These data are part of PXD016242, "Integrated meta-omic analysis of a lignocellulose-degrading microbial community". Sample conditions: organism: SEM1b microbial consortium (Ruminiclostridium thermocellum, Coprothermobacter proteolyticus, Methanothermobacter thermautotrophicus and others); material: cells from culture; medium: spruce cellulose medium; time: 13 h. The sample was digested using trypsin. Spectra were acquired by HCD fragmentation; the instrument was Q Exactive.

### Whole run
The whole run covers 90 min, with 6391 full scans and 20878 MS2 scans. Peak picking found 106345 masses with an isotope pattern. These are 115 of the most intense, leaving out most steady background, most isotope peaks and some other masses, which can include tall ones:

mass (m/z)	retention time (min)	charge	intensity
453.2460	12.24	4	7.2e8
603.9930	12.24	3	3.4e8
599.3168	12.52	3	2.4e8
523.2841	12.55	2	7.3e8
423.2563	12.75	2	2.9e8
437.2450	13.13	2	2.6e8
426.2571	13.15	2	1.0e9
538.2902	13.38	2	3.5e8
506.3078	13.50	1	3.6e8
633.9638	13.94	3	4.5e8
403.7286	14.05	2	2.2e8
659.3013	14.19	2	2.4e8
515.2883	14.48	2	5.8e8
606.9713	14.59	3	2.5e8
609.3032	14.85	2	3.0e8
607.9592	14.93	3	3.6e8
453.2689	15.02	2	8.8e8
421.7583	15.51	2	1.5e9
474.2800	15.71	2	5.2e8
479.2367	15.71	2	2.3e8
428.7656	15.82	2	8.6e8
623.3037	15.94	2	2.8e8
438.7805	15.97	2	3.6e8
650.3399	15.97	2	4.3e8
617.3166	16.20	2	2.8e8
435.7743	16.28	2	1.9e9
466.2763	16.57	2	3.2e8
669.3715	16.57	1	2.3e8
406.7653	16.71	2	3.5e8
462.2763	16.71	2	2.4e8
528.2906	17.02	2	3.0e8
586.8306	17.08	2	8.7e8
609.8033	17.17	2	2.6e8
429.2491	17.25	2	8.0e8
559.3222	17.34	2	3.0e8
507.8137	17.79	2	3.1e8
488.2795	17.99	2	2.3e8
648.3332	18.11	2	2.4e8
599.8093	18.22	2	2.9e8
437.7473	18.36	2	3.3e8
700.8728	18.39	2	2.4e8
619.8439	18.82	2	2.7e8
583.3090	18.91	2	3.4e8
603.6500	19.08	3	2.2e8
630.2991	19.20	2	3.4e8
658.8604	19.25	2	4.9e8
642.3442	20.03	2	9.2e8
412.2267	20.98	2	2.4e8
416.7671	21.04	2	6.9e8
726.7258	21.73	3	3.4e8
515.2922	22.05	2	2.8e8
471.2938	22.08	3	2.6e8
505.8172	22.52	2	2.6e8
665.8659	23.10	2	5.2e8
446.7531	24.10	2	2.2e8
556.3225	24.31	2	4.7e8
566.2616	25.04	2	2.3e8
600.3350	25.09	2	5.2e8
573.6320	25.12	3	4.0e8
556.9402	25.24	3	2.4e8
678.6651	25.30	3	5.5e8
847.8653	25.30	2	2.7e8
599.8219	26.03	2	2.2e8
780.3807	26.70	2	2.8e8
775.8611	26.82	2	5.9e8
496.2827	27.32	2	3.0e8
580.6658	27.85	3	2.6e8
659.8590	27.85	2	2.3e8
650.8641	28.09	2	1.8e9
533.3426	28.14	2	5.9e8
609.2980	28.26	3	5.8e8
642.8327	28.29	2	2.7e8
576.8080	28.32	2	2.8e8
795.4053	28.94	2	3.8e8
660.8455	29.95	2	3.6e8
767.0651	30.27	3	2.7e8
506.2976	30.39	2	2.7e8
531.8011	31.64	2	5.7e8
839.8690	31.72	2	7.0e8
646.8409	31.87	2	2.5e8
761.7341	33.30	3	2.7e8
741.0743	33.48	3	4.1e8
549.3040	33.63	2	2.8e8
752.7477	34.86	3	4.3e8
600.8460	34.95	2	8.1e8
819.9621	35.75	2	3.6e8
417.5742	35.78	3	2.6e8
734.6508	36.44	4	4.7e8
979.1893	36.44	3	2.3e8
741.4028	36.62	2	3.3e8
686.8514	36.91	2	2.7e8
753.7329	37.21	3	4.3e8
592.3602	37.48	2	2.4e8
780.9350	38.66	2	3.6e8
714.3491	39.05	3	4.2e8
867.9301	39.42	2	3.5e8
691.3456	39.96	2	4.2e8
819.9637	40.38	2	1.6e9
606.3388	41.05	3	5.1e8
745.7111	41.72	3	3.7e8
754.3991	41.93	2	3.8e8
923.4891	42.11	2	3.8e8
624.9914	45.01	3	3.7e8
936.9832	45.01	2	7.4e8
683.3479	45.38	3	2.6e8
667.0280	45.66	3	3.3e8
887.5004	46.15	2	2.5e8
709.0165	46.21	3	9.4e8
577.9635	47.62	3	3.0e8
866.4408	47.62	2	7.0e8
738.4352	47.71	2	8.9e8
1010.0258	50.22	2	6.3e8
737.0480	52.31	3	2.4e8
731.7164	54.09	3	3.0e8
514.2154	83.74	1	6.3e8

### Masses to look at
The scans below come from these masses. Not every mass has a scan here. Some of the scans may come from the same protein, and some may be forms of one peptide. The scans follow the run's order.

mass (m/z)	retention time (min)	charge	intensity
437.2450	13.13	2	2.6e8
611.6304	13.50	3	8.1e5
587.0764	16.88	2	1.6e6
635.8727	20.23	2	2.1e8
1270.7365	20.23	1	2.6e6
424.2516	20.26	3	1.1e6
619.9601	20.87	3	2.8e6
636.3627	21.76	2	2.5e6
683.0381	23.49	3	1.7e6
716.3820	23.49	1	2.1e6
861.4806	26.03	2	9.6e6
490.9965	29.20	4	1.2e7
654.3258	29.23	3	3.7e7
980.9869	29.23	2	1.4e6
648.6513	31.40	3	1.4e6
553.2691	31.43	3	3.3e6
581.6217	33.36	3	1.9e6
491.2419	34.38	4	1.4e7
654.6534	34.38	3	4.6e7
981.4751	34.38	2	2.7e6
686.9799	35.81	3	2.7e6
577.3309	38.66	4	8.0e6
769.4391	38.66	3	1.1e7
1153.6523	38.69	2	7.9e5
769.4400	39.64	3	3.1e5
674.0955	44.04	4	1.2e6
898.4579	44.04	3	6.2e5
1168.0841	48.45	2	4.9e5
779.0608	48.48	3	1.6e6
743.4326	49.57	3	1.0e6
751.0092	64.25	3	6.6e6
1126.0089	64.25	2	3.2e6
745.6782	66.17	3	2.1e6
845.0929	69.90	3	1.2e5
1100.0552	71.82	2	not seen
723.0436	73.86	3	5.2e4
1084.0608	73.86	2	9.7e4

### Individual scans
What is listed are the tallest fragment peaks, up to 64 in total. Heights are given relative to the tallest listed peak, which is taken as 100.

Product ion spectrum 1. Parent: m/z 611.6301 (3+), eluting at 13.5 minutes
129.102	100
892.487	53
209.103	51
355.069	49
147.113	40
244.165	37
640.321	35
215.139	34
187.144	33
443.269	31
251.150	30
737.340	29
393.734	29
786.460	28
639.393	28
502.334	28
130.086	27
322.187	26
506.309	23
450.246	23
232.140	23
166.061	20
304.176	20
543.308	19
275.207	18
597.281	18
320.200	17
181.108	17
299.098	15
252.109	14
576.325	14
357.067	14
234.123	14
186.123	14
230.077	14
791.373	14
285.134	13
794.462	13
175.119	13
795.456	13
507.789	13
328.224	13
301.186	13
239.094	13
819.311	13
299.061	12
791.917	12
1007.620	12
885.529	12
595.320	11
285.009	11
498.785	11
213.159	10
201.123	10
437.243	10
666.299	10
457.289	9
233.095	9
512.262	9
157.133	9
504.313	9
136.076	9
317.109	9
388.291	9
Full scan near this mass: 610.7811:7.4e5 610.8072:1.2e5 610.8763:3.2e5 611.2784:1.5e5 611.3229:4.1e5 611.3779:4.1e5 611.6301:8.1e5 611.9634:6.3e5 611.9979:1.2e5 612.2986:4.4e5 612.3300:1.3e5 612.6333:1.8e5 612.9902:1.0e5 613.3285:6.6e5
Marked peaks: no ion series assigned
Sequence: unknown

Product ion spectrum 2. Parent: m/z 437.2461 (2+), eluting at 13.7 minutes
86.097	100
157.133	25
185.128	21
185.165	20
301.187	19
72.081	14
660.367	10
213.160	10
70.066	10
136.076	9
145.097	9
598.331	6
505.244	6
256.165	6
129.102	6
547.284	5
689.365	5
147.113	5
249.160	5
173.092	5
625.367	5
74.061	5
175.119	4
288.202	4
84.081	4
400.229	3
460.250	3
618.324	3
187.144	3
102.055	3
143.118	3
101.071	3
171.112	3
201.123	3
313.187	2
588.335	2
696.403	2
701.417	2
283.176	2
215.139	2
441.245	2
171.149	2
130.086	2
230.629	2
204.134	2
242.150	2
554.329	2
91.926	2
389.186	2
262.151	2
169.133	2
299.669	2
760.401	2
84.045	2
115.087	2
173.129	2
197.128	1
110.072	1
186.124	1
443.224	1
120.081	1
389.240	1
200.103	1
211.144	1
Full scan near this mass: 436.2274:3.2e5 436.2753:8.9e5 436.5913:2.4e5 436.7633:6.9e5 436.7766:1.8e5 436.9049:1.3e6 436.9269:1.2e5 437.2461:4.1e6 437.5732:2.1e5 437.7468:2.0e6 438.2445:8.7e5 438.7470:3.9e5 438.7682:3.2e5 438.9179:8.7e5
Marked peaks: 86.097 [L/I immonium], 157.133 [a2], 185.128 [b2], 598.331 [b6], 256.165 [b3], 129.102 [y1-H2O], 689.365 [y6], 147.113 [y1], 84.081 [K-NH3 immonium], 618.324 [y5], 102.055 [E immonium], 130.086 [y1-NH3], 262.151 [b5-H2O++], 299.669 [b6++], 760.401 [y7], 84.045 [E-H2O immonium]
Sequence: LAAERGEK 0.45
From: Conserved protein (MTH_743, O26838, Methanothermobacter thermautotrophicus), if the peptide is right

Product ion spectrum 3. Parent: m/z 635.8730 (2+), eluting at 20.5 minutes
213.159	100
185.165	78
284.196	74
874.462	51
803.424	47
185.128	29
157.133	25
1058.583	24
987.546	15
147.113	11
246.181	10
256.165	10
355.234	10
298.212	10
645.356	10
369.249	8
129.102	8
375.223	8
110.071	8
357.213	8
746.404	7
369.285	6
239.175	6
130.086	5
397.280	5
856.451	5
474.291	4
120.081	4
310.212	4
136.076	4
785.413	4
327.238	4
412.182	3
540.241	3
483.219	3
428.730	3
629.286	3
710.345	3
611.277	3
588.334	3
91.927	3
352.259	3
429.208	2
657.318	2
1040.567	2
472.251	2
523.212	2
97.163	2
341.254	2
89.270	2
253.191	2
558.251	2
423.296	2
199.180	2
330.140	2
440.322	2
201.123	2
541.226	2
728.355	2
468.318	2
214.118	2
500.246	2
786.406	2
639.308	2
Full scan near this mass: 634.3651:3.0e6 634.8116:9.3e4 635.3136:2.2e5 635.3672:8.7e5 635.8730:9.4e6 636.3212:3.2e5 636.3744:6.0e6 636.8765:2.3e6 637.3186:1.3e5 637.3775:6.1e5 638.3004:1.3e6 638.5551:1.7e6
Marked peaks: 213.159 [b2], 185.165 [a2], 284.196 [b3], 874.462 [y9], 803.424 [y8], 185.128 [LA internal], 157.133 [LA-CO internal], 1058.583 [y11], 987.546 [y10], 147.113 [y1], 246.181 [y2], 256.165 [ALA internal], 298.212 [LAL internal], 645.356 [y6], 369.249 [LALA internal], 129.102 [y1-H2O], 375.223 [y3], 357.213 [y3-H2O], 746.404 [y7], 369.285 [a4], 130.086 [y1-NH3], 397.280 [b4], 856.451 [y9-H2O], 474.291 [y4], 785.413 [y8-H2O], 428.730 [y9-H2O++], 588.334 [y5], 1040.567 [y11-H2O], 330.140 [GTGN internal], 440.322 [a5], 468.318 [b5], 214.118 [NV internal]
Sequence: VLALAGTGNVEVK 0.99
From: Elongation factor Tu (tuf, L7VVM9, Thermoclostridium stercorarium)

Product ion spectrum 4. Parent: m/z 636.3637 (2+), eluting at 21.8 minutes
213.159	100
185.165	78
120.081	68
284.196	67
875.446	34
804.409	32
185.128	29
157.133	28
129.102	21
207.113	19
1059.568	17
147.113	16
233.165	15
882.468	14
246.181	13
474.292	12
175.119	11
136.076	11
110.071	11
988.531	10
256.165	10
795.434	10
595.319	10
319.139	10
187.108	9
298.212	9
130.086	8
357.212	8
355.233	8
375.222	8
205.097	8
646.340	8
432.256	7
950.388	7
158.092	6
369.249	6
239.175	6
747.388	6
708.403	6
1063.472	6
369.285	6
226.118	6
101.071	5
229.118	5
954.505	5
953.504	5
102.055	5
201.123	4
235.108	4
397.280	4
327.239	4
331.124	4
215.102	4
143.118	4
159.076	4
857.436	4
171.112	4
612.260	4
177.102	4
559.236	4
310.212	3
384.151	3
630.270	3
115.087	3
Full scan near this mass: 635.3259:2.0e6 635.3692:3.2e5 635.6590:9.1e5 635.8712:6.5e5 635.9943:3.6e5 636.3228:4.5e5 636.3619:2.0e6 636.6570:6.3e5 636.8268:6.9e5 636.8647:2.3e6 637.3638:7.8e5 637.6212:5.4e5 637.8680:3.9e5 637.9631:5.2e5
Relative to scan 3, the neutral mass is about 0.98 Da heavier. The peaks in common include that scan's b2, b3, b4, y1, y2, y3 and y4. Shifted by that mass: that scan's y6 to 646.340, y7 to 747.388, y8 to 804.409, y9 to 875.446, y10 to 988.531.
Marked peaks: 213.159 [b2], 185.165 [a2], 284.196 [b3], 875.446 [y9], 804.409 [y8], 185.128 [LA internal], 157.133 [LA-CO internal], 129.102 [y1-H2O], 1059.568 [y11], 147.113 [y1], 246.181 [y2], 474.292 [y4], 988.531 [y10], 256.165 [ALA internal], 187.108 [N[Deamidated]V-CO internal], 298.212 [LAL internal], 130.086 [y1-NH3], 357.212 [y3-H2O], 375.222 [y3], 646.340 [y6], 369.249 [LALA internal], 747.388 [y7], 369.285 [a4], 229.118 [VE internal], 102.055 [E immonium], 201.123 [VE-CO internal], 397.280 [b4], 331.124 [GTGN[Deamidated] internal], 215.102 [N[Deamidated]V internal], 159.076 [GT internal], 857.436 [y9-H2O]
Sequence: VLALAGTGN[Deamidated]VEVK 0.98
From: Elongation factor Tu (tuf, L7VVM9, Thermoclostridium stercorarium)

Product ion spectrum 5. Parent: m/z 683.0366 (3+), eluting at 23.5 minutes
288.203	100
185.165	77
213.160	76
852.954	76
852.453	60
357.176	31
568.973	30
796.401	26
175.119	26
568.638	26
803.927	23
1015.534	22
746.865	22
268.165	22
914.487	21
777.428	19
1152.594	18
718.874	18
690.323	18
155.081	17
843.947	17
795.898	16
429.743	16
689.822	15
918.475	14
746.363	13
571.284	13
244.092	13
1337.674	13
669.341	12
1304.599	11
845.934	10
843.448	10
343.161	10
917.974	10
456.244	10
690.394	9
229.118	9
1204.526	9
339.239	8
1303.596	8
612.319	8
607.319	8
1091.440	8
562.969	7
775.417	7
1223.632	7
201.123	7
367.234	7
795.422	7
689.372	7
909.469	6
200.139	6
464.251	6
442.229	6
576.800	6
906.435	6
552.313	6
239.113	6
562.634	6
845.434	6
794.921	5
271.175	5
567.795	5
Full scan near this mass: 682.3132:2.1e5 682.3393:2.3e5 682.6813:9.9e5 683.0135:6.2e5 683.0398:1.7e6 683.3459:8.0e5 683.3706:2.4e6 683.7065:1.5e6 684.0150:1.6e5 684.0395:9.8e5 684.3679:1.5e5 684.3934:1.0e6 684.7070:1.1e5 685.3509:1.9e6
Marked peaks: 288.203 [y2], 185.165 [a2], 213.160 [b2], 852.954 [y16++ iso1], 852.453 [y16++], 568.973 [y16+++ iso1], 175.119 [y1], 568.638 [y16+++], 803.927 [y15++], 1015.534 [y9], 268.165 [PGL internal], 914.487 [y8], 777.428 [y7], 1152.594 [y10], 718.874 [y13++], 155.081 [PG internal], 843.947 [y16-NH3++], 918.475 [y17++ iso1], 1337.674 [y12], 669.341 [y12++], 843.448 [y16-H2O++], 917.974 [y17++], 690.394 [y6], 612.319 [y11++], 775.417 [y14++], 1223.632 [y11], 367.234 [PGLV internal], 795.422 [y15-H2O++ iso1], 909.469 [y17-NH3++], 576.800 [y10++], 552.313 [PGLVNA internal], 239.113 [HT internal], 794.921 [y15-H2O++], 271.175 [y2-NH3], 567.795 [y10-H2O++]
Sequence: LVMPGLVNAHTHSGMTILR 0.99
From: 5-methylthioadenosine/S-adenosylhomocysteine deaminase (mtaD, A3DEQ2, Acetivibrio thermocellus)

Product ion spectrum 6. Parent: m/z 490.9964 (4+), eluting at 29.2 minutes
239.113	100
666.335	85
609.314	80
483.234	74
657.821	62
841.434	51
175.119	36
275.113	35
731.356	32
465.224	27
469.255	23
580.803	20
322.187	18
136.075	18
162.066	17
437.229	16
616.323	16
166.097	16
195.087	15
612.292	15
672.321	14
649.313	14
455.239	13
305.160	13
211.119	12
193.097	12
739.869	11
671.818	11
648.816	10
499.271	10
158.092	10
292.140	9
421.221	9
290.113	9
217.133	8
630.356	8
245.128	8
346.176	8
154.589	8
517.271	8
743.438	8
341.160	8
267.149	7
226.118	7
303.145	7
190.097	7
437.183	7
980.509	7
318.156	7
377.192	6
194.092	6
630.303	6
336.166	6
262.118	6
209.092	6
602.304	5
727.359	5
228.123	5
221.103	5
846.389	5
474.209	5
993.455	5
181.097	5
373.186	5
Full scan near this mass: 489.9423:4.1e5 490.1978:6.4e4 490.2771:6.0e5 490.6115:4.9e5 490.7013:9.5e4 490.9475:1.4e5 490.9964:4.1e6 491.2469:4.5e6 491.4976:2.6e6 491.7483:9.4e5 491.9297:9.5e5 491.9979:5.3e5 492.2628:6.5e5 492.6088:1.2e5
Marked peaks: 239.113 [b2], 666.335 [y10++], 609.314 [y9++], 483.234 [b4], 657.821 [y10-NH3++], 841.434 [y6], 175.119 [y1], 731.356 [y11-NH3++], 465.224 [b4-H2O], 469.255 [y3], 580.803 [y8++], 322.187 [y2], 136.075 [Y immonium], 616.323 [y4], 612.292 [b5-H2O], 455.239 [a4], 305.160 [y2-NH3], 211.119 [a2], 739.869 [y11++], 499.271 [y7++], 158.092 [y1-NH3], 421.221 [y6++], 217.133 [PF-CO internal], 245.128 [PF internal], 346.176 [TPF internal], 226.118 [PQ internal], 980.509 [y7-NH3], 318.156 [b3-H2O], 377.192 [GYR internal], 630.303 [b5], 336.166 [b3], 262.118 [FN internal], 602.304 [a5], 727.359 [y5-NH3], 221.103 [b2-H2O], 474.209 [b8-NH3++], 373.186 [PQF internal]
Sequence: HTPFFNGYRPQFFFR 0.99
From: Elongation factor Tu (tuf, L7VVM9, Thermoclostridium stercorarium)

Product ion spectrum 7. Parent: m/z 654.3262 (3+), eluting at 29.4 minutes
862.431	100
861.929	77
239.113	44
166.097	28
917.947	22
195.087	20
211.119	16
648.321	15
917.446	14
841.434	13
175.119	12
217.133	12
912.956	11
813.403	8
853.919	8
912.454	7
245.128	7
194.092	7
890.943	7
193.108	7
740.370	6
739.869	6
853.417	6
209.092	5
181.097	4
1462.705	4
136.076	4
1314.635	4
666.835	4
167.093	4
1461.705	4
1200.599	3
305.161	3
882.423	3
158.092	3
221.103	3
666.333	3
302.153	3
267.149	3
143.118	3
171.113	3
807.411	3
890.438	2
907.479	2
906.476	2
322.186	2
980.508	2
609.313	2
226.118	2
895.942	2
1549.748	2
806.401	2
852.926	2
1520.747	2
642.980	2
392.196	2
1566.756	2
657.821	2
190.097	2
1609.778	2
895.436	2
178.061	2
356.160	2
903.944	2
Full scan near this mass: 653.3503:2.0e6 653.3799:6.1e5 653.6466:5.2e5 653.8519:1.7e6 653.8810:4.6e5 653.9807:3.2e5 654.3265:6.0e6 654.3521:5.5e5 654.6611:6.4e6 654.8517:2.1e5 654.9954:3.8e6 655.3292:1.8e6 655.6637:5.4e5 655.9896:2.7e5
The same neutral mass as scan 6, in a different charge state and at about the same time. The peaks in common include scan 6's b2, y1, y2, y6, y9++, y10++ and y11++.
Marked peaks: 862.431 [y13++ iso1], 861.929 [y13++], 239.113 [b2], 211.119 [a2], 648.321 [precursor-H2O+++], 841.434 [y6], 175.119 [y1], 217.133 [PF-CO internal], 912.956 [y14++ iso1], 813.403 [y12++], 853.919 [y13-NH3++ iso1], 912.454 [y14++], 245.128 [PF internal], 740.370 [y11++ iso1], 739.869 [y11++], 853.417 [y13-NH3++], 1462.705 [y11-NH3 iso1], 136.076 [Y immonium], 1314.635 [y10-NH3], 666.835 [y10++ iso1], 1461.705 [y11-NH3], 1200.599 [y9-NH3], 305.161 [y2-NH3], 158.092 [y1-NH3], 221.103 [b2-H2O], 666.333 [y10++], 322.186 [y2], 980.508 [y7-NH3], 609.313 [y9++], 226.118 [PQ internal], 392.196 [PFF internal], 657.821 [y10-NH3++], 903.944 [y14-NH3++]
Sequence: HTPFFNGYRPQFFFR 0.99
From: Elongation factor Tu (tuf, L7VVM9, Thermoclostridium stercorarium)

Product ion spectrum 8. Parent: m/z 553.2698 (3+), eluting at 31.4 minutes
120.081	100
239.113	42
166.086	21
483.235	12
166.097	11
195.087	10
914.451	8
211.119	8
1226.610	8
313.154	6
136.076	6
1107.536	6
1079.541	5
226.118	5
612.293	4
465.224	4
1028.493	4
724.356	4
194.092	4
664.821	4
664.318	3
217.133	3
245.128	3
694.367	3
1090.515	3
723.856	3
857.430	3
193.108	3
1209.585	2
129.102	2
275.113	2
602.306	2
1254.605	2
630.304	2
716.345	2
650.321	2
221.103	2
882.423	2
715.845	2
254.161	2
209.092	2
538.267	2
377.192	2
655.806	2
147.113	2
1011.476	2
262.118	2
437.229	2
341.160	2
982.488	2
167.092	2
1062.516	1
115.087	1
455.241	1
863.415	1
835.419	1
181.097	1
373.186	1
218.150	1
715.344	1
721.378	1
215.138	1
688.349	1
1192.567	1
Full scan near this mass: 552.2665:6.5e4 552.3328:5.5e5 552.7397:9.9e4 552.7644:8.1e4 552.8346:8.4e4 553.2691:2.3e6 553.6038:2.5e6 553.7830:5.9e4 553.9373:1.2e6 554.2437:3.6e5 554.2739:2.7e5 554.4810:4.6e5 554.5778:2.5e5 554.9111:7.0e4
Relative to scan 6, the neutral mass is about 303.17 Da lighter. Shared peaks include scan 6's b2, b4 and b5. Moved by the same mass: that scan's y3 to 166.086 (y1 here), y4 to 313.154 (y2 here), y6 to 538.267 (y4 here).
Marked peaks: 120.081 [F immonium], 239.113 [b2], 166.086 [y1], 483.235 [b4], 914.451 [y7], 211.119 [a2], 313.154 [y2], 136.076 [Y immonium], 226.118 [PQ internal], 612.293 [b5-H2O], 465.224 [b4-H2O], 1028.493 [y8], 664.821 [b11-H2O++ iso1], 664.318 [b11-H2O++], 217.133 [PF-CO internal], 245.128 [PF internal], 694.367 [y5], 857.430 [y6], 602.306 [a5], 630.304 [b5], 221.103 [b2-H2O], 254.161 [RP internal], 538.267 [y4], 377.192 [GYR internal], 1011.476 [y8-NH3], 262.118 [FN internal], 455.241 [a4], 373.186 [PQF internal]
Sequence: HTPFFNGYRPQFF 0.99
From: Elongation factor Tu (tuf, L7VVM9, Thermoclostridium stercorarium)

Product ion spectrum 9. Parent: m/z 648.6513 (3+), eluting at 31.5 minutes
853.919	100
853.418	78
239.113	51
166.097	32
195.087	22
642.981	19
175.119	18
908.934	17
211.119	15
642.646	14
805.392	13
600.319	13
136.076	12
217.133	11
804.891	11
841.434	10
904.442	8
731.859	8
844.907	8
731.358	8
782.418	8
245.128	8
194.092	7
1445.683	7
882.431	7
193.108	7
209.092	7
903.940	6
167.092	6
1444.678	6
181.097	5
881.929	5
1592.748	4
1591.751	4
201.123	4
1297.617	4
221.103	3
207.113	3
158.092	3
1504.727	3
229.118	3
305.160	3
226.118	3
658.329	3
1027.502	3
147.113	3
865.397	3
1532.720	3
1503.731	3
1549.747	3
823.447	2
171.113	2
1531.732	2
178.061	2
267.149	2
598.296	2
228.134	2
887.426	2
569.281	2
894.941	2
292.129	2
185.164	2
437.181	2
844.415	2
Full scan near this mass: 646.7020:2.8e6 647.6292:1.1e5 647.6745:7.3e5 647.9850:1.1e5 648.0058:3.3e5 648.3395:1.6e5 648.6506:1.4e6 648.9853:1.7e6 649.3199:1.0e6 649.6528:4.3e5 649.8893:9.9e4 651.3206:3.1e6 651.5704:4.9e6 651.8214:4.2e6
Marked peaks: 853.919 [y13++ iso1], 853.418 [y13++], 239.113 [b2], 642.981 [precursor-H2O+++ iso1], 175.119 [y1], 211.119 [a2], 642.646 [precursor-H2O+++], 805.392 [y12++ iso1], 136.076 [Y immonium], 217.133 [PF-CO internal], 804.891 [y12++], 841.434 [y6], 904.442 [y14++ iso1], 731.859 [y11++ iso1], 844.907 [y13-NH3++], 731.358 [y11++], 245.128 [PF internal], 1445.683 [y11-NH3 iso1], 903.940 [y14++], 1444.678 [y11-NH3], 1592.748 [y12-NH3 iso1], 1591.751 [y12-NH3], 1297.617 [y10-NH3], 221.103 [b2-H2O], 158.092 [y1-NH3], 305.160 [y2-NH3], 226.118 [PQ internal], 569.281 [y13+++], 894.941 [y14-H2O++]
Sequence: HTPFFN[Ammonia-loss]GYRPQFFFR 0.35
From: Elongation factor Tu (tuf, L7VVM9, Thermoclostridium stercorarium), if the peptide is right

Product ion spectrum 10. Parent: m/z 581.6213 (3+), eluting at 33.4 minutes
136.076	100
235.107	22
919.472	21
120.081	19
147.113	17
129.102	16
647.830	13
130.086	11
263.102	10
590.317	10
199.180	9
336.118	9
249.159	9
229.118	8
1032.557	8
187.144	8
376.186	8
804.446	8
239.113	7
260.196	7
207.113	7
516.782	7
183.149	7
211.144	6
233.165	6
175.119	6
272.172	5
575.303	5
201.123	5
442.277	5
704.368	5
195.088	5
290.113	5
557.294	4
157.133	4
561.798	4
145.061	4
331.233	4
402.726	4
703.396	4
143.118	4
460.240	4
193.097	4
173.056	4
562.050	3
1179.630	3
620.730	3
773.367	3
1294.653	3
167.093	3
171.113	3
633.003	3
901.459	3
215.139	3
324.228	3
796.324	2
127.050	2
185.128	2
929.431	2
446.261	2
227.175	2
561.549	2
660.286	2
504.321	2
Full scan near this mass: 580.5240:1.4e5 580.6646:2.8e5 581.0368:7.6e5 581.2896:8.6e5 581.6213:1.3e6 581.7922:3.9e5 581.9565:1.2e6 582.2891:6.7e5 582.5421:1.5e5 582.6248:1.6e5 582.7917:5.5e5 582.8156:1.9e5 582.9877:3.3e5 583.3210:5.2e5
Marked peaks: 136.076 [Y immonium], 235.107 [DF-CO internal], 919.472 [y8], 120.081 [F immonium], 147.113 [y1], 129.102 [y1-H2O], 647.830 [y11++], 130.086 [y1-NH3], 263.102 [DF internal], 590.317 [y10++], 336.118 [b3], 229.118 [ID internal], 1032.557 [y9], 376.186 [IDF internal], 804.446 [y7], 260.196 [y2], 516.782 [y9++], 575.303 [y5], 201.123 [ID-CO internal], 704.368 [y12++], 557.294 [y5-H2O], 157.133 [AL-CO internal], 145.061 [a2], 331.233 [y3], 402.726 [y7++], 703.396 [y6], 460.240 [y8++], 173.056 [b2], 1179.630 [y10], 1294.653 [y11], 901.459 [y8-H2O], 185.128 [AL internal], 446.261 [y4]
Sequence: DGYIDFIDTKEDALK 0.99
From: 5-methylthioadenosine/S-adenosylhomocysteine deaminase (mtaD, A3DEQ2, Acetivibrio thermocellus)

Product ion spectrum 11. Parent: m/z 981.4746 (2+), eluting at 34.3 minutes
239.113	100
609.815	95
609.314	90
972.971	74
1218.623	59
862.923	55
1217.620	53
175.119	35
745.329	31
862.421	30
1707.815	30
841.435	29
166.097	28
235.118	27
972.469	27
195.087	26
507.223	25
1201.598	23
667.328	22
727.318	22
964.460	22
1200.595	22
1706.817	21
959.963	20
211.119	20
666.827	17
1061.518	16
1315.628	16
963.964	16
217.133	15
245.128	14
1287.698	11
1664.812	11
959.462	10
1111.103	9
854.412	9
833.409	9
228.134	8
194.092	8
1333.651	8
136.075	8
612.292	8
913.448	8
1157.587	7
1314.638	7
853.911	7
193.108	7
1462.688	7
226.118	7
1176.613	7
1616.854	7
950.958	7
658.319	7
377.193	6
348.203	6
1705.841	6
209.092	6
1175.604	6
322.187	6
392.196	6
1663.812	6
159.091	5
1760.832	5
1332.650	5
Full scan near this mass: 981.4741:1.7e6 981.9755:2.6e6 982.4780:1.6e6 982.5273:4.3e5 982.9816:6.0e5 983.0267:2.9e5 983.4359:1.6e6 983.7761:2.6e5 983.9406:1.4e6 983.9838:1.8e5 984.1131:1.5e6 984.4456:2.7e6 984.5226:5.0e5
Compared with scan 7, this peptide measures about 0.98 Da heavier. The peaks in common include that scan's b2, y1, y2, y6 and y9++. Moved by the same mass, divided by the ion's charge: scan 7's y10++ to 666.827, y13++ to 862.421.
Marked peaks: 239.113 [b2], 609.815 [y9++ iso1], 609.314 [y9++], 1218.623 [y9 iso1], 862.923 [y13++ iso1], 1217.620 [y9], 175.119 [y1], 745.329 [b6], 862.421 [y13++], 1707.815 [y13-NH3 iso1], 841.435 [y6], 972.469 [precursor-H2O++], 507.223 [PFFN[Deamidated] internal], 1201.598 [y9-NH3 iso1], 667.328 [PQFFF internal], 727.318 [b6-H2O], 1200.595 [y9-NH3], 1706.817 [y13-NH3], 211.119 [a2], 666.827 [y10++], 1315.628 [y10-NH3], 217.133 [PF-CO internal], 245.128 [PF internal], 854.412 [y13-NH3++ iso1], 1333.651 [y10 iso1], 136.075 [Y immonium], 612.292 [b5-H2O], 853.911 [y13-NH3++], 1462.688 [y11-NH3], 226.118 [PQ internal], 658.319 [y10-NH3++], 377.193 [GYR internal], 322.187 [y2], 392.196 [PFF internal], 1332.650 [y10]
Sequence: HTPFFN[Deamidated]GYRPQFFFR 0.90
From: Elongation factor Tu (tuf, L7VVM9, Thermoclostridium stercorarium)

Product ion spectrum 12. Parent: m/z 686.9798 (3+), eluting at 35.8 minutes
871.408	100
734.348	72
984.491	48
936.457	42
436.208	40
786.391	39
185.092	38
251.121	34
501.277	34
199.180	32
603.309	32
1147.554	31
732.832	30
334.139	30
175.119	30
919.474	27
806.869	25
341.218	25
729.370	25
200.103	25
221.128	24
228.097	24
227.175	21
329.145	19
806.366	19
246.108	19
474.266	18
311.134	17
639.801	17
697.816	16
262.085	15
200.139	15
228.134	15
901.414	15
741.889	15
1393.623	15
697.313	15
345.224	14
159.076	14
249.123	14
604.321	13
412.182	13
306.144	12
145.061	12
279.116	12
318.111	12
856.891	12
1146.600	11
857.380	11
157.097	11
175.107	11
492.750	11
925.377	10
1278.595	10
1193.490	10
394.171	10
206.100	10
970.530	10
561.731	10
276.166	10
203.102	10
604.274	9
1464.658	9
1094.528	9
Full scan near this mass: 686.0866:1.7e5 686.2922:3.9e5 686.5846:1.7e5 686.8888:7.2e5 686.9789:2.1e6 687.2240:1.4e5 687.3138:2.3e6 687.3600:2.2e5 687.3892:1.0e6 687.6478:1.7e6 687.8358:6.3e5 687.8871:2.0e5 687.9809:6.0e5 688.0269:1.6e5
Marked peaks: 871.408 [y7], 734.348 [y6], 984.491 [y8], 436.208 [y7++], 185.092 [TT-H2O internal], 603.309 [y5], 1147.554 [y9], 732.832 [y12++], 334.139 [FAD internal], 175.119 [y1], 806.869 [y13++ iso1], 221.128 [TF-CO internal], 228.097 [b3-H2O], 329.145 [b4-H2O], 806.366 [y13++], 246.108 [b3], 474.266 [y4], 639.801 [y10++], 697.816 [y11++ iso1], 1393.623 [y11], 697.313 [y11++], 345.224 [y3], 159.076 [GT internal], 249.123 [TF internal], 145.061 [b2], 318.111 [ADM internal], 856.891 [y14++], 175.107 [TT-CO internal], 492.750 [y8++], 1278.595 [y10], 203.102 [TT internal], 1464.658 [y12]
Sequence: SGTTTFADMYLHMEEVAR 0.99
From: 5-methylthioadenosine/S-adenosylhomocysteine deaminase (mtaD, A3DEQ2, Acetivibrio thermocellus)

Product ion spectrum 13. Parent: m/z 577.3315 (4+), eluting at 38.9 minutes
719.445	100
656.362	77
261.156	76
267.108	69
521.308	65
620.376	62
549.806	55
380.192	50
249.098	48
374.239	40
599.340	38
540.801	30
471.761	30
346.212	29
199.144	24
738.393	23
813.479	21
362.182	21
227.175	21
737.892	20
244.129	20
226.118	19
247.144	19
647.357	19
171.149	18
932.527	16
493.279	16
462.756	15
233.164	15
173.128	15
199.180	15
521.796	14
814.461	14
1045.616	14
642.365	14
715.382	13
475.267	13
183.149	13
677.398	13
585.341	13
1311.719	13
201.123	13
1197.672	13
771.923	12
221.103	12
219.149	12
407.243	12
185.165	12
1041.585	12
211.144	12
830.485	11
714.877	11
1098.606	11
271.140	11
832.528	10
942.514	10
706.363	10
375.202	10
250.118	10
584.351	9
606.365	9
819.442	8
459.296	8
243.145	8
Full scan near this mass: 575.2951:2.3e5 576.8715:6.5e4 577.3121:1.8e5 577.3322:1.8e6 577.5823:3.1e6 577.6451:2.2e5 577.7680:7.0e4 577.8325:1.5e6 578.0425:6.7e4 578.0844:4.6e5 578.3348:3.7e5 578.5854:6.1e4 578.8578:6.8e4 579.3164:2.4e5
Marked peaks: 719.445 [y6], 656.362 [b12++], 261.156 [y2], 267.108 [b2], 521.308 [y4], 620.376 [y5], 549.806 [b10++], 380.192 [b3], 249.098 [b2-H2O], 374.239 [y3], 599.340 [b11++], 540.801 [b10-H2O++], 471.761 [b8++], 346.212 [VVF internal], 199.144 [VV internal], 738.393 [b13++ iso1], 362.182 [b3-H2O], 227.175 [IL internal], 737.892 [b13++], 244.129 [y2-NH3], 247.144 [b4++], 647.357 [b12-H2O++], 171.149 [VV-CO internal], 493.279 [b4], 462.756 [b8-H2O++], 199.180 [IL-CO internal], 814.461 [b7], 475.267 [b4-H2O], 677.398 [b6], 1311.719 [b12], 1197.672 [b11], 1041.585 [b9], 1098.606 [b10], 271.140 [GVN internal], 832.528 [y7], 942.514 [b8], 375.202 [FLN internal], 606.365 [b5], 459.296 [IVVF internal], 243.145 [y2-H2O]
Sequence: EHILLAHQVGVNYIVVFLNK 0.99
From: Elongation factor Tu (tuf, L7VVM9, Thermoclostridium stercorarium)

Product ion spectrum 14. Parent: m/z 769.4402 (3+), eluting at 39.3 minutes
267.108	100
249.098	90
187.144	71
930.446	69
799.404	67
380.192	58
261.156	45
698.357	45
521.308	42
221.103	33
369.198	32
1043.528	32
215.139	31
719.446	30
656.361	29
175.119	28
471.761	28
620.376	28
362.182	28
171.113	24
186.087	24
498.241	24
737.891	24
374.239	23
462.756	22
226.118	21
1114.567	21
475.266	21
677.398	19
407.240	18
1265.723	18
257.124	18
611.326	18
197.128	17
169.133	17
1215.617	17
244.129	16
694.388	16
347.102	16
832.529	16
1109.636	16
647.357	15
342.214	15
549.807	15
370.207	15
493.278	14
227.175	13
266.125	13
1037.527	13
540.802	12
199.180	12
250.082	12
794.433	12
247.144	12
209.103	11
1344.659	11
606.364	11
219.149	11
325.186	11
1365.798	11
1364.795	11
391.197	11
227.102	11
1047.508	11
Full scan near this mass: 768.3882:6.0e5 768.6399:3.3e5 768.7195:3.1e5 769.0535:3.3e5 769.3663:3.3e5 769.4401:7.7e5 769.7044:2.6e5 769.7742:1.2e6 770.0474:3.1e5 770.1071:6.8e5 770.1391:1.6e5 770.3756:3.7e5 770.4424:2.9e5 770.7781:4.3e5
Same neutral mass as scan 13, at another charge and at about the same time. Shared peaks include that scan's b12++, b13++, y2, y3, y4, y5, y6 and y7.
Marked peaks: 267.108 [b2], 249.098 [b2-H2O], 380.192 [b3], 261.156 [y2], 521.308 [y4], 719.446 [y6], 656.361 [b12++], 471.761 [b8++], 620.376 [y5], 362.182 [b3-H2O], 737.891 [b13++], 374.239 [y3], 462.756 [b8-H2O++], 475.266 [b4-H2O], 677.398 [b6], 1265.723 [y11], 244.129 [y2-NH3], 832.529 [y7], 1109.636 [y9], 647.357 [b12-H2O++], 549.807 [b10++], 493.278 [b4], 227.175 [IL internal], 266.125 [HQ internal], 540.802 [b10-H2O++], 199.180 [IL-CO internal], 794.433 [b14++], 247.144 [b4++], 209.103 [AH internal], 606.364 [b5], 1365.798 [y12 iso1], 1364.795 [y12], 391.197 [NYI internal]
Sequence: EHILLAHQVGVNYIVVFLNK 0.99
From: Elongation factor Tu (tuf, L7VVM9, Thermoclostridium stercorarium)
Probable co-eluting peptide: LGAGAFVC[Carbamidomethyl]GEETALMTSIEGHR (3+), giving 171.113 [b2], 175.119 [y1], 369.198 [y3], 370.207 [b5], 498.241 [y4], 611.326 [y5], 698.357 [y6], 799.404 [y7], 930.446 [y8], 1043.528 [y9], 1114.567 [y10], 1215.617 [y11], 1344.659 [y12]

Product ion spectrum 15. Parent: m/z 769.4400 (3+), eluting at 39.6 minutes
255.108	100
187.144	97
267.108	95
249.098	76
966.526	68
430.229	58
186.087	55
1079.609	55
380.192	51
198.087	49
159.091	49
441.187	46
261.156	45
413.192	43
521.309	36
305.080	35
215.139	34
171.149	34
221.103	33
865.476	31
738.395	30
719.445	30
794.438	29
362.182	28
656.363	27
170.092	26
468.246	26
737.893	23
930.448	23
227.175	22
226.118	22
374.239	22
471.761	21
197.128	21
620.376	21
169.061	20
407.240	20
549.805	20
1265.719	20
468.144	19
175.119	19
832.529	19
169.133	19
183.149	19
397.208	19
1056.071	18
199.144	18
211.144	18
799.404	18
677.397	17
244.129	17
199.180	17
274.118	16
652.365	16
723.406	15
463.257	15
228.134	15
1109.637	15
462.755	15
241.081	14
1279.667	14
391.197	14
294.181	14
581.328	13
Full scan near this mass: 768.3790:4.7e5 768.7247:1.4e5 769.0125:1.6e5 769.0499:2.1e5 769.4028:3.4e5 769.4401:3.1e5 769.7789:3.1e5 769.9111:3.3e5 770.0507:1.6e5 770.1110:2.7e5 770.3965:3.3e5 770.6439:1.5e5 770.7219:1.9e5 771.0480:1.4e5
The same precursor as scan 14 and at about the same time. The peaks in common include that scan's y2, y3, y4, y5, y6, y7, y9 and y11.
Marked peaks: 267.108 [b2], 249.098 [b2-H2O], 380.192 [b3], 261.156 [y2], 521.309 [y4], 738.395 [b13++ iso1], 719.445 [y6], 794.438 [b14++], 362.182 [b3-H2O], 656.363 [b12++], 737.893 [b13++], 374.239 [y3], 471.761 [b8++], 620.376 [y5], 549.805 [b10++], 1265.719 [y11], 832.529 [y7], 677.397 [b6], 244.129 [y2-NH3], 463.257 [b8-H2O++ iso1], 1109.637 [y9], 462.755 [b8-H2O++], 391.197 [NYI internal]
Sequence: EHILLAHQVGVNYIVVFLNK 0.99
From: Elongation factor Tu (tuf, L7VVM9, Thermoclostridium stercorarium)

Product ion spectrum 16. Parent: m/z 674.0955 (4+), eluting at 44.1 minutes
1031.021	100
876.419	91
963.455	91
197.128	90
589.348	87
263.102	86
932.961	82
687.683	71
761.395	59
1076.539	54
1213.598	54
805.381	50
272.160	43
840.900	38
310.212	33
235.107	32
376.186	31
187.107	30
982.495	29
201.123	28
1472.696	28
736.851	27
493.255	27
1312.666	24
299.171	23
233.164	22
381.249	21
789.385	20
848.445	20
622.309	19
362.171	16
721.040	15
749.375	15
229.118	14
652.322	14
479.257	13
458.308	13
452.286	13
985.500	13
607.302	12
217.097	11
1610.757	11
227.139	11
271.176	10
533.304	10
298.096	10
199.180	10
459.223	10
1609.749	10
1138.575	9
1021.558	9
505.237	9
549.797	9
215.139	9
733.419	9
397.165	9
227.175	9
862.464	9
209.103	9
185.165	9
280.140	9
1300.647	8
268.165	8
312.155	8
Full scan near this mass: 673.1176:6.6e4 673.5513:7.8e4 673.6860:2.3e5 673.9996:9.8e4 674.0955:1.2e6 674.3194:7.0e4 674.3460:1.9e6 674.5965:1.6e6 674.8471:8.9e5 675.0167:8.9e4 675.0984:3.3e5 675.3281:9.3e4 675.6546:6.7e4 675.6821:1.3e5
Marked peaks: 1031.021 [y19++], 876.419 [y8], 963.455 [y9], 197.128 [VP internal], 589.348 [y5], 263.102 [FD internal], 932.961 [y17++], 687.683 [y19+++], 761.395 [y7], 1076.539 [y10], 1213.598 [y11], 805.381 [y14++], 272.160 [b3], 840.900 [y15++], 310.212 [PVI internal], 235.107 [FD-CO internal], 376.186 [IFD internal], 982.495 [y18++], 201.123 [LS internal], 1472.696 [y13], 736.851 [y13++], 1312.666 [y12], 381.249 [PVIA internal], 622.309 [y17+++], 362.171 [FDV internal], 458.308 [y4], 452.286 [PVIAA internal], 607.302 [y11++], 1610.757 [y14 iso1], 271.176 [y2-NH3], 298.096 [HC[Carbamidomethyl] internal], 199.180 [II-CO internal], 459.223 [FDVP internal], 1609.749 [y14], 397.165 [HC[Carbamidomethyl]V internal], 227.175 [II internal], 209.103 [AH internal], 280.140 [AAH internal], 312.155 [DVP internal]
Sequence: TGIFDVPVIAAHC[Carbamidomethyl]VHLSDGDMGIIR 0.99
From: 5-methylthioadenosine/S-adenosylhomocysteine deaminase (mtaD, A3DEQ2, Acetivibrio thermocellus)

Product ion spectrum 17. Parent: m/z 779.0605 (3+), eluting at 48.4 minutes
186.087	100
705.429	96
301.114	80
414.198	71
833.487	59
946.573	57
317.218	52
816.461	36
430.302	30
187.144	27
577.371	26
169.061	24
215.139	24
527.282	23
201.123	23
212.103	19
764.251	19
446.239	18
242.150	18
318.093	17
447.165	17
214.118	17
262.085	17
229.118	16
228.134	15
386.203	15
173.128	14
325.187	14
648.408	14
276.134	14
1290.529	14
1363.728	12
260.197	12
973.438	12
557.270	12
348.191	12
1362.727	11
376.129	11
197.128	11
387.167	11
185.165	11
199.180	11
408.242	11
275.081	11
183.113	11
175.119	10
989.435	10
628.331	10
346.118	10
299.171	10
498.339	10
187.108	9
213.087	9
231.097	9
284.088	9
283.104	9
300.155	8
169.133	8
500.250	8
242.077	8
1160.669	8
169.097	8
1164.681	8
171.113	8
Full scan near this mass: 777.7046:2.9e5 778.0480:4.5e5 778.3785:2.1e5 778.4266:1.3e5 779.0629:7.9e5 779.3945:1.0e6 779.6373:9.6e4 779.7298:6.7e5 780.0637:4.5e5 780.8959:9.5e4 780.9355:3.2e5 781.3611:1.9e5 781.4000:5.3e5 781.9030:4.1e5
Marked peaks: 186.087 [b2], 705.429 [y7], 301.114 [b3], 414.198 [b4], 833.487 [y8], 946.573 [y9], 317.218 [y3], 816.461 [y8-NH3], 430.302 [y4], 187.144 [IT-CO internal], 577.371 [y5], 169.061 [b2-NH3], 215.139 [IT internal], 527.282 [b5], 201.123 [DI-CO internal], 242.150 [LQ internal], 318.093 [SDD internal], 447.165 [TC[Carbamidomethyl]NA internal], 262.085 [TC[Carbamidomethyl] internal], 229.118 [DI internal], 386.203 [a4], 648.408 [y6], 276.134 [GAF internal], 1290.529 [b12], 1363.728 [y13 iso1], 260.197 [y2], 973.438 [b9], 1362.727 [y13], 376.129 [TC[Carbamidomethyl]N internal], 197.128 [IT-H2O internal], 275.081 [C[Carbamidomethyl]N internal], 628.331 [b6], 346.118 [C[Carbamidomethyl]NA internal], 299.171 [LQG internal], 284.088 [b3-NH3], 283.104 [b3-H2O], 300.155 [ADI internal], 1160.669 [y11], 171.113 [LG internal]
Sequence: NADIITC[Carbamidomethyl]NASDDVLQGAFLGIK 0.99
From: 5-methylthioadenosine/S-adenosylhomocysteine deaminase (mtaD, A3DEQ2, Acetivibrio thermocellus)

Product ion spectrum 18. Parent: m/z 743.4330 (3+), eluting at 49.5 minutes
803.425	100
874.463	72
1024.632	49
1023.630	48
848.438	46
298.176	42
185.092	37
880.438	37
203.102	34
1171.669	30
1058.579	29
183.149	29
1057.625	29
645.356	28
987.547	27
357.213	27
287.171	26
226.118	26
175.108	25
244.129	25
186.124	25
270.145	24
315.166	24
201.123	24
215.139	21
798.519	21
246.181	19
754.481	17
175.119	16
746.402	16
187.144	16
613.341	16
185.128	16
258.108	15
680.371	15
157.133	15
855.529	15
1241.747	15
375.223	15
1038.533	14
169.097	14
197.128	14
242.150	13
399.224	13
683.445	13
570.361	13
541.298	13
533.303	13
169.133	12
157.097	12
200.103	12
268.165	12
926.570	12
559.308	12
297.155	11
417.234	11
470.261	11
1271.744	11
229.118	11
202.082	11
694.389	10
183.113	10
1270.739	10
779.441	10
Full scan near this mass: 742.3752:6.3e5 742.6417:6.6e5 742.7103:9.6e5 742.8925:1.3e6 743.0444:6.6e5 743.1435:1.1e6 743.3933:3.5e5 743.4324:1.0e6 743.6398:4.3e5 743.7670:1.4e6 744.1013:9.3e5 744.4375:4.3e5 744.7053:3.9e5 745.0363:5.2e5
Compared with scan 3, this peptide measures about 957.55 Da heavier. Recurring here: scan 3's y2, y3, y6, y7, y8, y9, y10 and y11. Shifted by that mass: scan 3's b3 to 1241.747 (b12 here).
Marked peaks: 803.425 [y8], 874.463 [y9], 298.176 [b3-H2O], 185.092 [b2-H2O], 203.102 [b2], 1171.669 [y12], 1058.579 [y11], 1057.625 [b10], 645.356 [y6], 987.547 [y10], 357.213 [y3-H2O], 287.171 [TK[Carbamidomethyl] internal], 226.118 [TAA-H2O internal], 175.108 [a2], 244.129 [TAA internal], 201.123 [VE-CO internal], 215.139 [TL internal], 246.181 [y2], 746.402 [y7], 187.144 [TL-CO internal], 185.128 [AI internal], 157.133 [AI-CO internal], 1241.747 [b12], 375.223 [y3], 197.128 [TL-H2O internal], 242.150 [LAG internal], 399.224 [b4-H2O], 541.298 [b6-H2O], 559.308 [b6], 417.234 [b4], 470.261 [b5-H2O], 1271.744 [y13 iso1], 229.118 [VE internal], 1270.739 [y13]
Sequence: TTLTAAITK[Carbamidomethyl]VLALAGTGNVEVK 0.70
From: Elongation factor Tu (tuf, L7VVM9, Thermoclostridium stercorarium), if the peptide is right

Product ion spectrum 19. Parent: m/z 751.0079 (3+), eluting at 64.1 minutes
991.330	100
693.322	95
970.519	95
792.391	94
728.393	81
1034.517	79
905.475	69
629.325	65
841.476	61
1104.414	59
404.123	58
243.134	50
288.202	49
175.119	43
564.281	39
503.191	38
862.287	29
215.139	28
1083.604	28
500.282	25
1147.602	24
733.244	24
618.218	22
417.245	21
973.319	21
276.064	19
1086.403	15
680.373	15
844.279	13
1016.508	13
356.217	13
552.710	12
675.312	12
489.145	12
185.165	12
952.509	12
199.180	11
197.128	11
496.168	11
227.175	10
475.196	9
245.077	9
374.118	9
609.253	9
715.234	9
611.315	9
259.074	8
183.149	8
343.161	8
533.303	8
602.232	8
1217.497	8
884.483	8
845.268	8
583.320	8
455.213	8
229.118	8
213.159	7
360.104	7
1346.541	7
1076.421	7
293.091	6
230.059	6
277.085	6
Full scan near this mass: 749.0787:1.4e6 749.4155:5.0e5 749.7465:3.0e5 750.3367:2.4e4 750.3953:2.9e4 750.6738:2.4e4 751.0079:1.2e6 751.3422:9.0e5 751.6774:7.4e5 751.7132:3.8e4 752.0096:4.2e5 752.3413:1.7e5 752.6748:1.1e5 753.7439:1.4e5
Marked peaks: 991.330 [b8], 693.322 [y5], 970.519 [y8-CH4SO], 792.391 [y6], 728.393 [y6-CH4SO], 1034.517 [y8], 905.475 [y7], 629.325 [y5-CH4SO], 841.476 [y7-CH4SO], 1104.414 [b9], 404.123 [b3], 243.134 [EL internal], 175.119 [y1], 564.281 [y4], 503.191 [b4], 862.287 [b7], 215.139 [EL-CO internal], 1083.604 [y9-CH4SO], 500.282 [y4-CH4SO], 1147.602 [y9], 733.244 [b6], 618.218 [b5], 417.245 [y3], 973.319 [b8-H2O], 276.064 [b2], 1086.403 [b9-H2O], 844.279 [b7-H2O], 1016.508 [y8-H2O], 356.217 [ELI internal], 675.312 [y5-H2O], 489.145 [DDEE internal], 185.165 [LV-CO internal], 199.180 [LI-CO internal], 227.175 [LI internal], 475.196 [a4], 245.077 [DE internal], 374.118 [DEE internal], 715.234 [b6-H2O], 259.074 [EM[Oxidation]-H2O internal], 343.161 [DQV internal], 1217.497 [b10], 845.268 [b7-NH3], 229.118 [VE internal], 213.159 [LV internal], 360.104 [DDE internal], 1346.541 [b11], 1076.421 [a9], 277.085 [EM[Oxidation] internal]
Sequence: C[Carbamidomethyl]DQVDDEELIELVEM[Oxidation]E[Methyl]VR 0.85
From: Elongation factor Tu (tuf, L7VVM9, Thermoclostridium stercorarium)

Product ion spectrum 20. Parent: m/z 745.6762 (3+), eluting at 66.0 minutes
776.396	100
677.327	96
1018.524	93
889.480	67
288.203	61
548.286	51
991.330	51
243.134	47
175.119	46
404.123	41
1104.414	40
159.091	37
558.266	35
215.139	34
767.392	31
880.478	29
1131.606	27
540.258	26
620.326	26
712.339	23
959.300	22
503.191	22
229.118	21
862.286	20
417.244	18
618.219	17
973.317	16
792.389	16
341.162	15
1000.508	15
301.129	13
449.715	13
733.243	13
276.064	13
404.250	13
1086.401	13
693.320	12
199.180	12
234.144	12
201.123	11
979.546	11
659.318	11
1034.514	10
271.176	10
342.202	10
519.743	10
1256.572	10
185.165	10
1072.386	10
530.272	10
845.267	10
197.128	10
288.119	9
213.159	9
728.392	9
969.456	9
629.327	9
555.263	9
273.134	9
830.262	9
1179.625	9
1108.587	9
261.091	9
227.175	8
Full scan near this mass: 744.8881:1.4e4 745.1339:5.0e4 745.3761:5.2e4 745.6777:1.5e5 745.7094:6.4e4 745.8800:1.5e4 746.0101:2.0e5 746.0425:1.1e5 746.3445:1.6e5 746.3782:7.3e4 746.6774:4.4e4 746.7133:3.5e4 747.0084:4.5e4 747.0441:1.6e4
Relative to scan 19, this peptide measures about 16.00 Da lighter. Shared peaks include scan 19's b4, b5, b6, b7, b8, b9, y1 and y3. Shifted by that mass: that scan's y4 to 548.286, y5 to 677.327, y6 to 776.396, y7 to 889.480, y8 to 1018.524.
Marked peaks: 776.396 [y6], 677.327 [y5], 1018.524 [y8], 889.480 [y7], 548.286 [y4], 991.330 [b8], 243.134 [EL internal], 175.119 [y1], 404.123 [b3], 1104.414 [b9], 215.139 [EL-CO internal], 1131.606 [y9], 503.191 [b4], 229.118 [VE internal], 862.286 [b7], 417.244 [y3], 618.219 [b5], 973.317 [b8-H2O], 1000.508 [y8-H2O], 733.243 [b6], 276.064 [b2], 1086.401 [b9-H2O], 199.180 [LI-CO internal], 201.123 [VE-CO internal], 659.318 [y5-H2O], 342.202 [ELV internal], 185.165 [LV-CO internal], 530.272 [y4-H2O], 845.267 [b7-NH3], 213.159 [LV internal], 261.091 [EM internal], 227.175 [LI internal]
Sequence: C[Carbamidomethyl]DQVDDEELIELVEME[Methyl]VR 0.60; or C[Carbamidomethyl]DQVDDEELIELVEMEVR[Methyl] 0.15
From: Elongation factor Tu (tuf, L7VVM9, Thermoclostridium stercorarium), if the peptide is right

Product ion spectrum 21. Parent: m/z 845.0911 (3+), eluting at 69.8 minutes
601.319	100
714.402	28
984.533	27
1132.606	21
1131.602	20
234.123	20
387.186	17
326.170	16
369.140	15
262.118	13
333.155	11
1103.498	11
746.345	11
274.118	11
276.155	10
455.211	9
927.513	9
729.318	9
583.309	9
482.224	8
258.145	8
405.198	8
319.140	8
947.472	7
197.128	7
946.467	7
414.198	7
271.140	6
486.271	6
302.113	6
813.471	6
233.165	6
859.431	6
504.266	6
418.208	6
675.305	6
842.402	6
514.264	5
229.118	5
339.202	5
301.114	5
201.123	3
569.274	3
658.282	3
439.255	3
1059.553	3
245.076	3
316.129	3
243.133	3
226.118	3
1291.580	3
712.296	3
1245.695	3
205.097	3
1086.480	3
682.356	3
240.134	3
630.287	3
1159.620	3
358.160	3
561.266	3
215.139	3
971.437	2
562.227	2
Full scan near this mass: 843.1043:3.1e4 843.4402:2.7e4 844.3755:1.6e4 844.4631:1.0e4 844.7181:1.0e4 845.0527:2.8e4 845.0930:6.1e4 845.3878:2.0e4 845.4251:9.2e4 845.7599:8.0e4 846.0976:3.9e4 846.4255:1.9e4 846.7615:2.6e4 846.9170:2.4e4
Marked peaks: 601.319 [y5], 714.402 [y6], 984.533 [y9], 1132.606 [y10 iso1], 1131.602 [y10], 234.123 [a2], 387.186 [y3-H2O], 326.170 [PVE internal], 262.118 [b2], 333.155 [b3], 1103.498 [b10], 746.345 [b7], 274.118 [DW-CO internal], 276.155 [y2], 455.211 [PVEE internal], 927.513 [y8], 729.318 [b7-NH3], 583.309 [y5-H2O], 258.145 [y2-H2O], 405.198 [y3], 319.140 [FGN internal], 197.128 [PV internal], 414.198 [ANDL internal], 271.140 [GNV internal], 302.113 [DW internal], 813.471 [y7], 859.431 [b8], 504.266 [y4], 418.208 [FGNV internal], 675.305 [b6], 842.402 [b8-NH3], 229.118 [DL internal], 301.114 [AND internal], 201.123 [DL-CO internal], 658.282 [b6-NH3], 439.255 [LPVE internal], 245.076 [ED internal], 316.129 [b3-NH3], 243.133 [LE internal], 205.097 [FG internal], 1086.480 [b10-NH3], 358.160 [LED internal], 215.139 [LE-CO internal], 971.437 [b9-NH3], 562.227 [b5]
Sequence: NFANDLALEDWLFGNVLPVEEK 0.99
From: 5-methylthioadenosine/S-adenosylhomocysteine deaminase (mtaD, A3DEQ2, Acetivibrio thermocellus)

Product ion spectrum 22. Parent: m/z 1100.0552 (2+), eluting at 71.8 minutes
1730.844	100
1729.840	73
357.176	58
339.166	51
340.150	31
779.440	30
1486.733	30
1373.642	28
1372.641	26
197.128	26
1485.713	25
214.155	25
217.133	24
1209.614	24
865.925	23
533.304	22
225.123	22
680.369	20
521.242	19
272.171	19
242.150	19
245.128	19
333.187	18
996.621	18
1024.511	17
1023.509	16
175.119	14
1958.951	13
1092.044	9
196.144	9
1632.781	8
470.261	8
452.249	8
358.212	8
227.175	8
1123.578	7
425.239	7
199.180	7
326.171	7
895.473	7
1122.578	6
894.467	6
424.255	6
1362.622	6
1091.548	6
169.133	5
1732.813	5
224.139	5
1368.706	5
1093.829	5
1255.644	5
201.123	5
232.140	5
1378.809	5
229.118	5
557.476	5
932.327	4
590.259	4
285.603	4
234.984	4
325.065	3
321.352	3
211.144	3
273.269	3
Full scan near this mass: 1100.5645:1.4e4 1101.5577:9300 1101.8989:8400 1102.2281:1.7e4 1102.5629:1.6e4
Marked peaks: 1730.844 [y15 iso1], 1729.840 [y15], 357.176 [b3], 339.166 [b3-H2O], 340.150 [b3-NH3], 779.440 [y7], 1373.642 [y12 iso1], 1372.641 [y12], 1485.713 [y13], 214.155 [a2], 217.133 [PF-CO internal], 1209.614 [y11], 533.304 [y5], 225.123 [b2-NH3], 680.369 [y6], 521.242 [PFLM[Dioxidation] internal], 242.150 [b2], 245.128 [PF internal], 333.187 [y3], 1024.511 [y9 iso1], 1023.509 [y9], 175.119 [y1], 1092.044 [precursor-NH3++ iso1], 1632.781 [y14], 470.261 [b4], 452.249 [b4-H2O], 358.212 [LPF internal], 1123.578 [y10 iso1], 326.171 [DLP internal], 895.473 [y8 iso1], 1122.578 [y10], 894.467 [y8], 1091.548 [precursor-NH3++], 224.139 [b2-H2O], 201.123 [SI internal], 232.140 [y2], 229.118 [ID internal], 211.144 [LP internal]
Sequence: QIDLPFLM[Dioxidation]SVEDVFSITGR 0.90
From: Elongation factor Tu (tuf, L7VVM9, Thermoclostridium stercorarium)

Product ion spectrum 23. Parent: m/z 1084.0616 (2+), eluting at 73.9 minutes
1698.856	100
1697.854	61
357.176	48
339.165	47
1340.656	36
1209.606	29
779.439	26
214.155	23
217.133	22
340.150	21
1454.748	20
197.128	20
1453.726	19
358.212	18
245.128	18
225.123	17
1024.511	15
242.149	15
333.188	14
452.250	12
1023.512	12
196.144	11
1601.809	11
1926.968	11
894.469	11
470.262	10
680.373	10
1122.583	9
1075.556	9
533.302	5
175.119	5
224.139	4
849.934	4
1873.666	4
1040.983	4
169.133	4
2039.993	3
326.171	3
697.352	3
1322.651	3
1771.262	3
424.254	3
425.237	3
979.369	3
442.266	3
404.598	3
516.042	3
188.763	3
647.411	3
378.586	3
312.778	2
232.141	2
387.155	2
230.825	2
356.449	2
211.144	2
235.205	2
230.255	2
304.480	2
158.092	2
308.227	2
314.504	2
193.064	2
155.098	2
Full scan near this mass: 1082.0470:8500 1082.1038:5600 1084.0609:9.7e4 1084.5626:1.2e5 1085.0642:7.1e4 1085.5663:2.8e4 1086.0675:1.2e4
Compared with scan 22, the neutral mass is about 31.99 Da lighter. The peaks in common include scan 22's y3, y5, y6, y7, y8, y9, y10 and y11. Shifted by that mass: that scan's y12 to 1340.656, y13 to 1453.726, y15 to 1697.854.
Marked peaks: 1698.856 [y15 iso1], 1697.854 [y15], 357.176 [b3], 339.165 [b3-H2O], 1340.656 [y12], 1209.606 [y11], 779.439 [y7], 214.155 [a2], 217.133 [PF-CO internal], 340.150 [b3-NH3], 1453.726 [y13], 358.212 [LPF internal], 245.128 [PF internal], 225.123 [b2-NH3], 242.149 [b2], 333.188 [y3], 452.250 [b4-H2O], 1023.512 [y9], 894.469 [y8], 470.262 [b4], 680.373 [y6], 1122.583 [y10], 1075.556 [precursor-NH3++], 533.302 [y5], 175.119 [y1], 224.139 [b2-H2O], 326.171 [DLP internal], 697.352 [b6-NH3], 1322.651 [y12-H2O], 442.266 [a4], 232.141 [y2], 211.144 [LP internal], 158.092 [y1-NH3]
Sequence: QIDLPFLMSVEDVFSITGR 0.99
From: Elongation factor Tu (tuf, L7VVM9, Thermoclostridium stercorarium)

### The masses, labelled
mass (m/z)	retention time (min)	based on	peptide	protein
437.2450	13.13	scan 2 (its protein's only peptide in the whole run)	LAAERGEK (only a guess)	Conserved protein (O26838), if the peptide is right (rests on one peptide)
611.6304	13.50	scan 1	unknown	-
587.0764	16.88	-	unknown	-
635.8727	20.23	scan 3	VLALAGTGNVEVK	tuf
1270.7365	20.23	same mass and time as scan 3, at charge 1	VLALAGTGNVEVK	tuf
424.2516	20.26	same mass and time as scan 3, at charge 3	VLALAGTGNVEVK	tuf
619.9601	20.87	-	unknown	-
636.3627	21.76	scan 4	VLALAGTGN[Deamidated]VEVK	tuf
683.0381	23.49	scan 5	LVMPGLVNAHTHSGMTILR	mtaD
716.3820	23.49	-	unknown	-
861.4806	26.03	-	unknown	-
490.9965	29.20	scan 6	HTPFFNGYRPQFFFR	tuf
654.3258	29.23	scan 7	HTPFFNGYRPQFFFR	tuf
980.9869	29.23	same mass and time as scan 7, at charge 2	HTPFFNGYRPQFFFR	tuf
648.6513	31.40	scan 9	HTPFFN[Ammonia-loss]GYRPQFFFR (only a guess)	tuf, if the peptide is right
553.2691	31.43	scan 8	HTPFFNGYRPQFF	tuf
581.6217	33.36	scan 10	DGYIDFIDTKEDALK	mtaD
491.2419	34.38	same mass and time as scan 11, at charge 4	HTPFFN[Deamidated]GYRPQFFFR	tuf
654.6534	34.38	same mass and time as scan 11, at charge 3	HTPFFN[Deamidated]GYRPQFFFR	tuf
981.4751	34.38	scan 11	HTPFFN[Deamidated]GYRPQFFFR	tuf
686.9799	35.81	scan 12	SGTTTFADMYLHMEEVAR	mtaD
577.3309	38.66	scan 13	EHILLAHQVGVNYIVVFLNK	tuf
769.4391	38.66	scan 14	EHILLAHQVGVNYIVVFLNK	tuf
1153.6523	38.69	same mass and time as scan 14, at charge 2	EHILLAHQVGVNYIVVFLNK	tuf
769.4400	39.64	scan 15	EHILLAHQVGVNYIVVFLNK	tuf
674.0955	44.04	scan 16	TGIFDVPVIAAHC[Carbamidomethyl]VHLSDGDMGIIR	mtaD
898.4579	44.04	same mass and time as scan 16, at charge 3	TGIFDVPVIAAHC[Carbamidomethyl]VHLSDGDMGIIR	mtaD
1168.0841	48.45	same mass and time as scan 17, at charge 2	NADIITC[Carbamidomethyl]NASDDVLQGAFLGIK	mtaD
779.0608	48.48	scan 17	NADIITC[Carbamidomethyl]NASDDVLQGAFLGIK	mtaD
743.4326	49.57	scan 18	TTLTAAITK[Carbamidomethyl]VLALAGTGNVEVK (uncertain)	tuf, if the peptide is right
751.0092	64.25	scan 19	C[Carbamidomethyl]DQVDDEELIELVEM[Oxidation]E[Methyl]VR	tuf
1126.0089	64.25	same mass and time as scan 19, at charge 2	C[Carbamidomethyl]DQVDDEELIELVEM[Oxidation]E[Methyl]VR	tuf
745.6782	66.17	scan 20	C[Carbamidomethyl]DQVDDEELIELVEME[Methyl]VR (uncertain)	tuf, if the peptide is right
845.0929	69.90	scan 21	NFANDLALEDWLFGNVLPVEEK	mtaD
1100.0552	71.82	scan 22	QIDLPFLM[Dioxidation]SVEDVFSITGR	tuf
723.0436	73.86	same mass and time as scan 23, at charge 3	QIDLPFLMSVEDVFSITGR	tuf
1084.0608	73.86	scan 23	QIDLPFLMSVEDVFSITGR	tuf

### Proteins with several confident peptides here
- Scans 3, 4, 6, 7, 8, 11, 13, 14, 15, 19, 22 and 23: 6 peptides of Elongation factor Tu (tuf, L7VVM9, Thermoclostridium stercorarium). These scans cover residues 35-47, 120-157, 213-231 and 328-342 of its 402 residues. Scans 9, 18 and 20 may belong here too.
- Scans 5, 10, 12, 16, 17 and 21: 6 peptides of 5-methylthioadenosine/S-adenosylhomocysteine deaminase (mtaD, A3DEQ2, Acetivibrio thermocellus). These scans cover residues 7-43, 57-97, 117-134 and 238-262 of its 431 residues.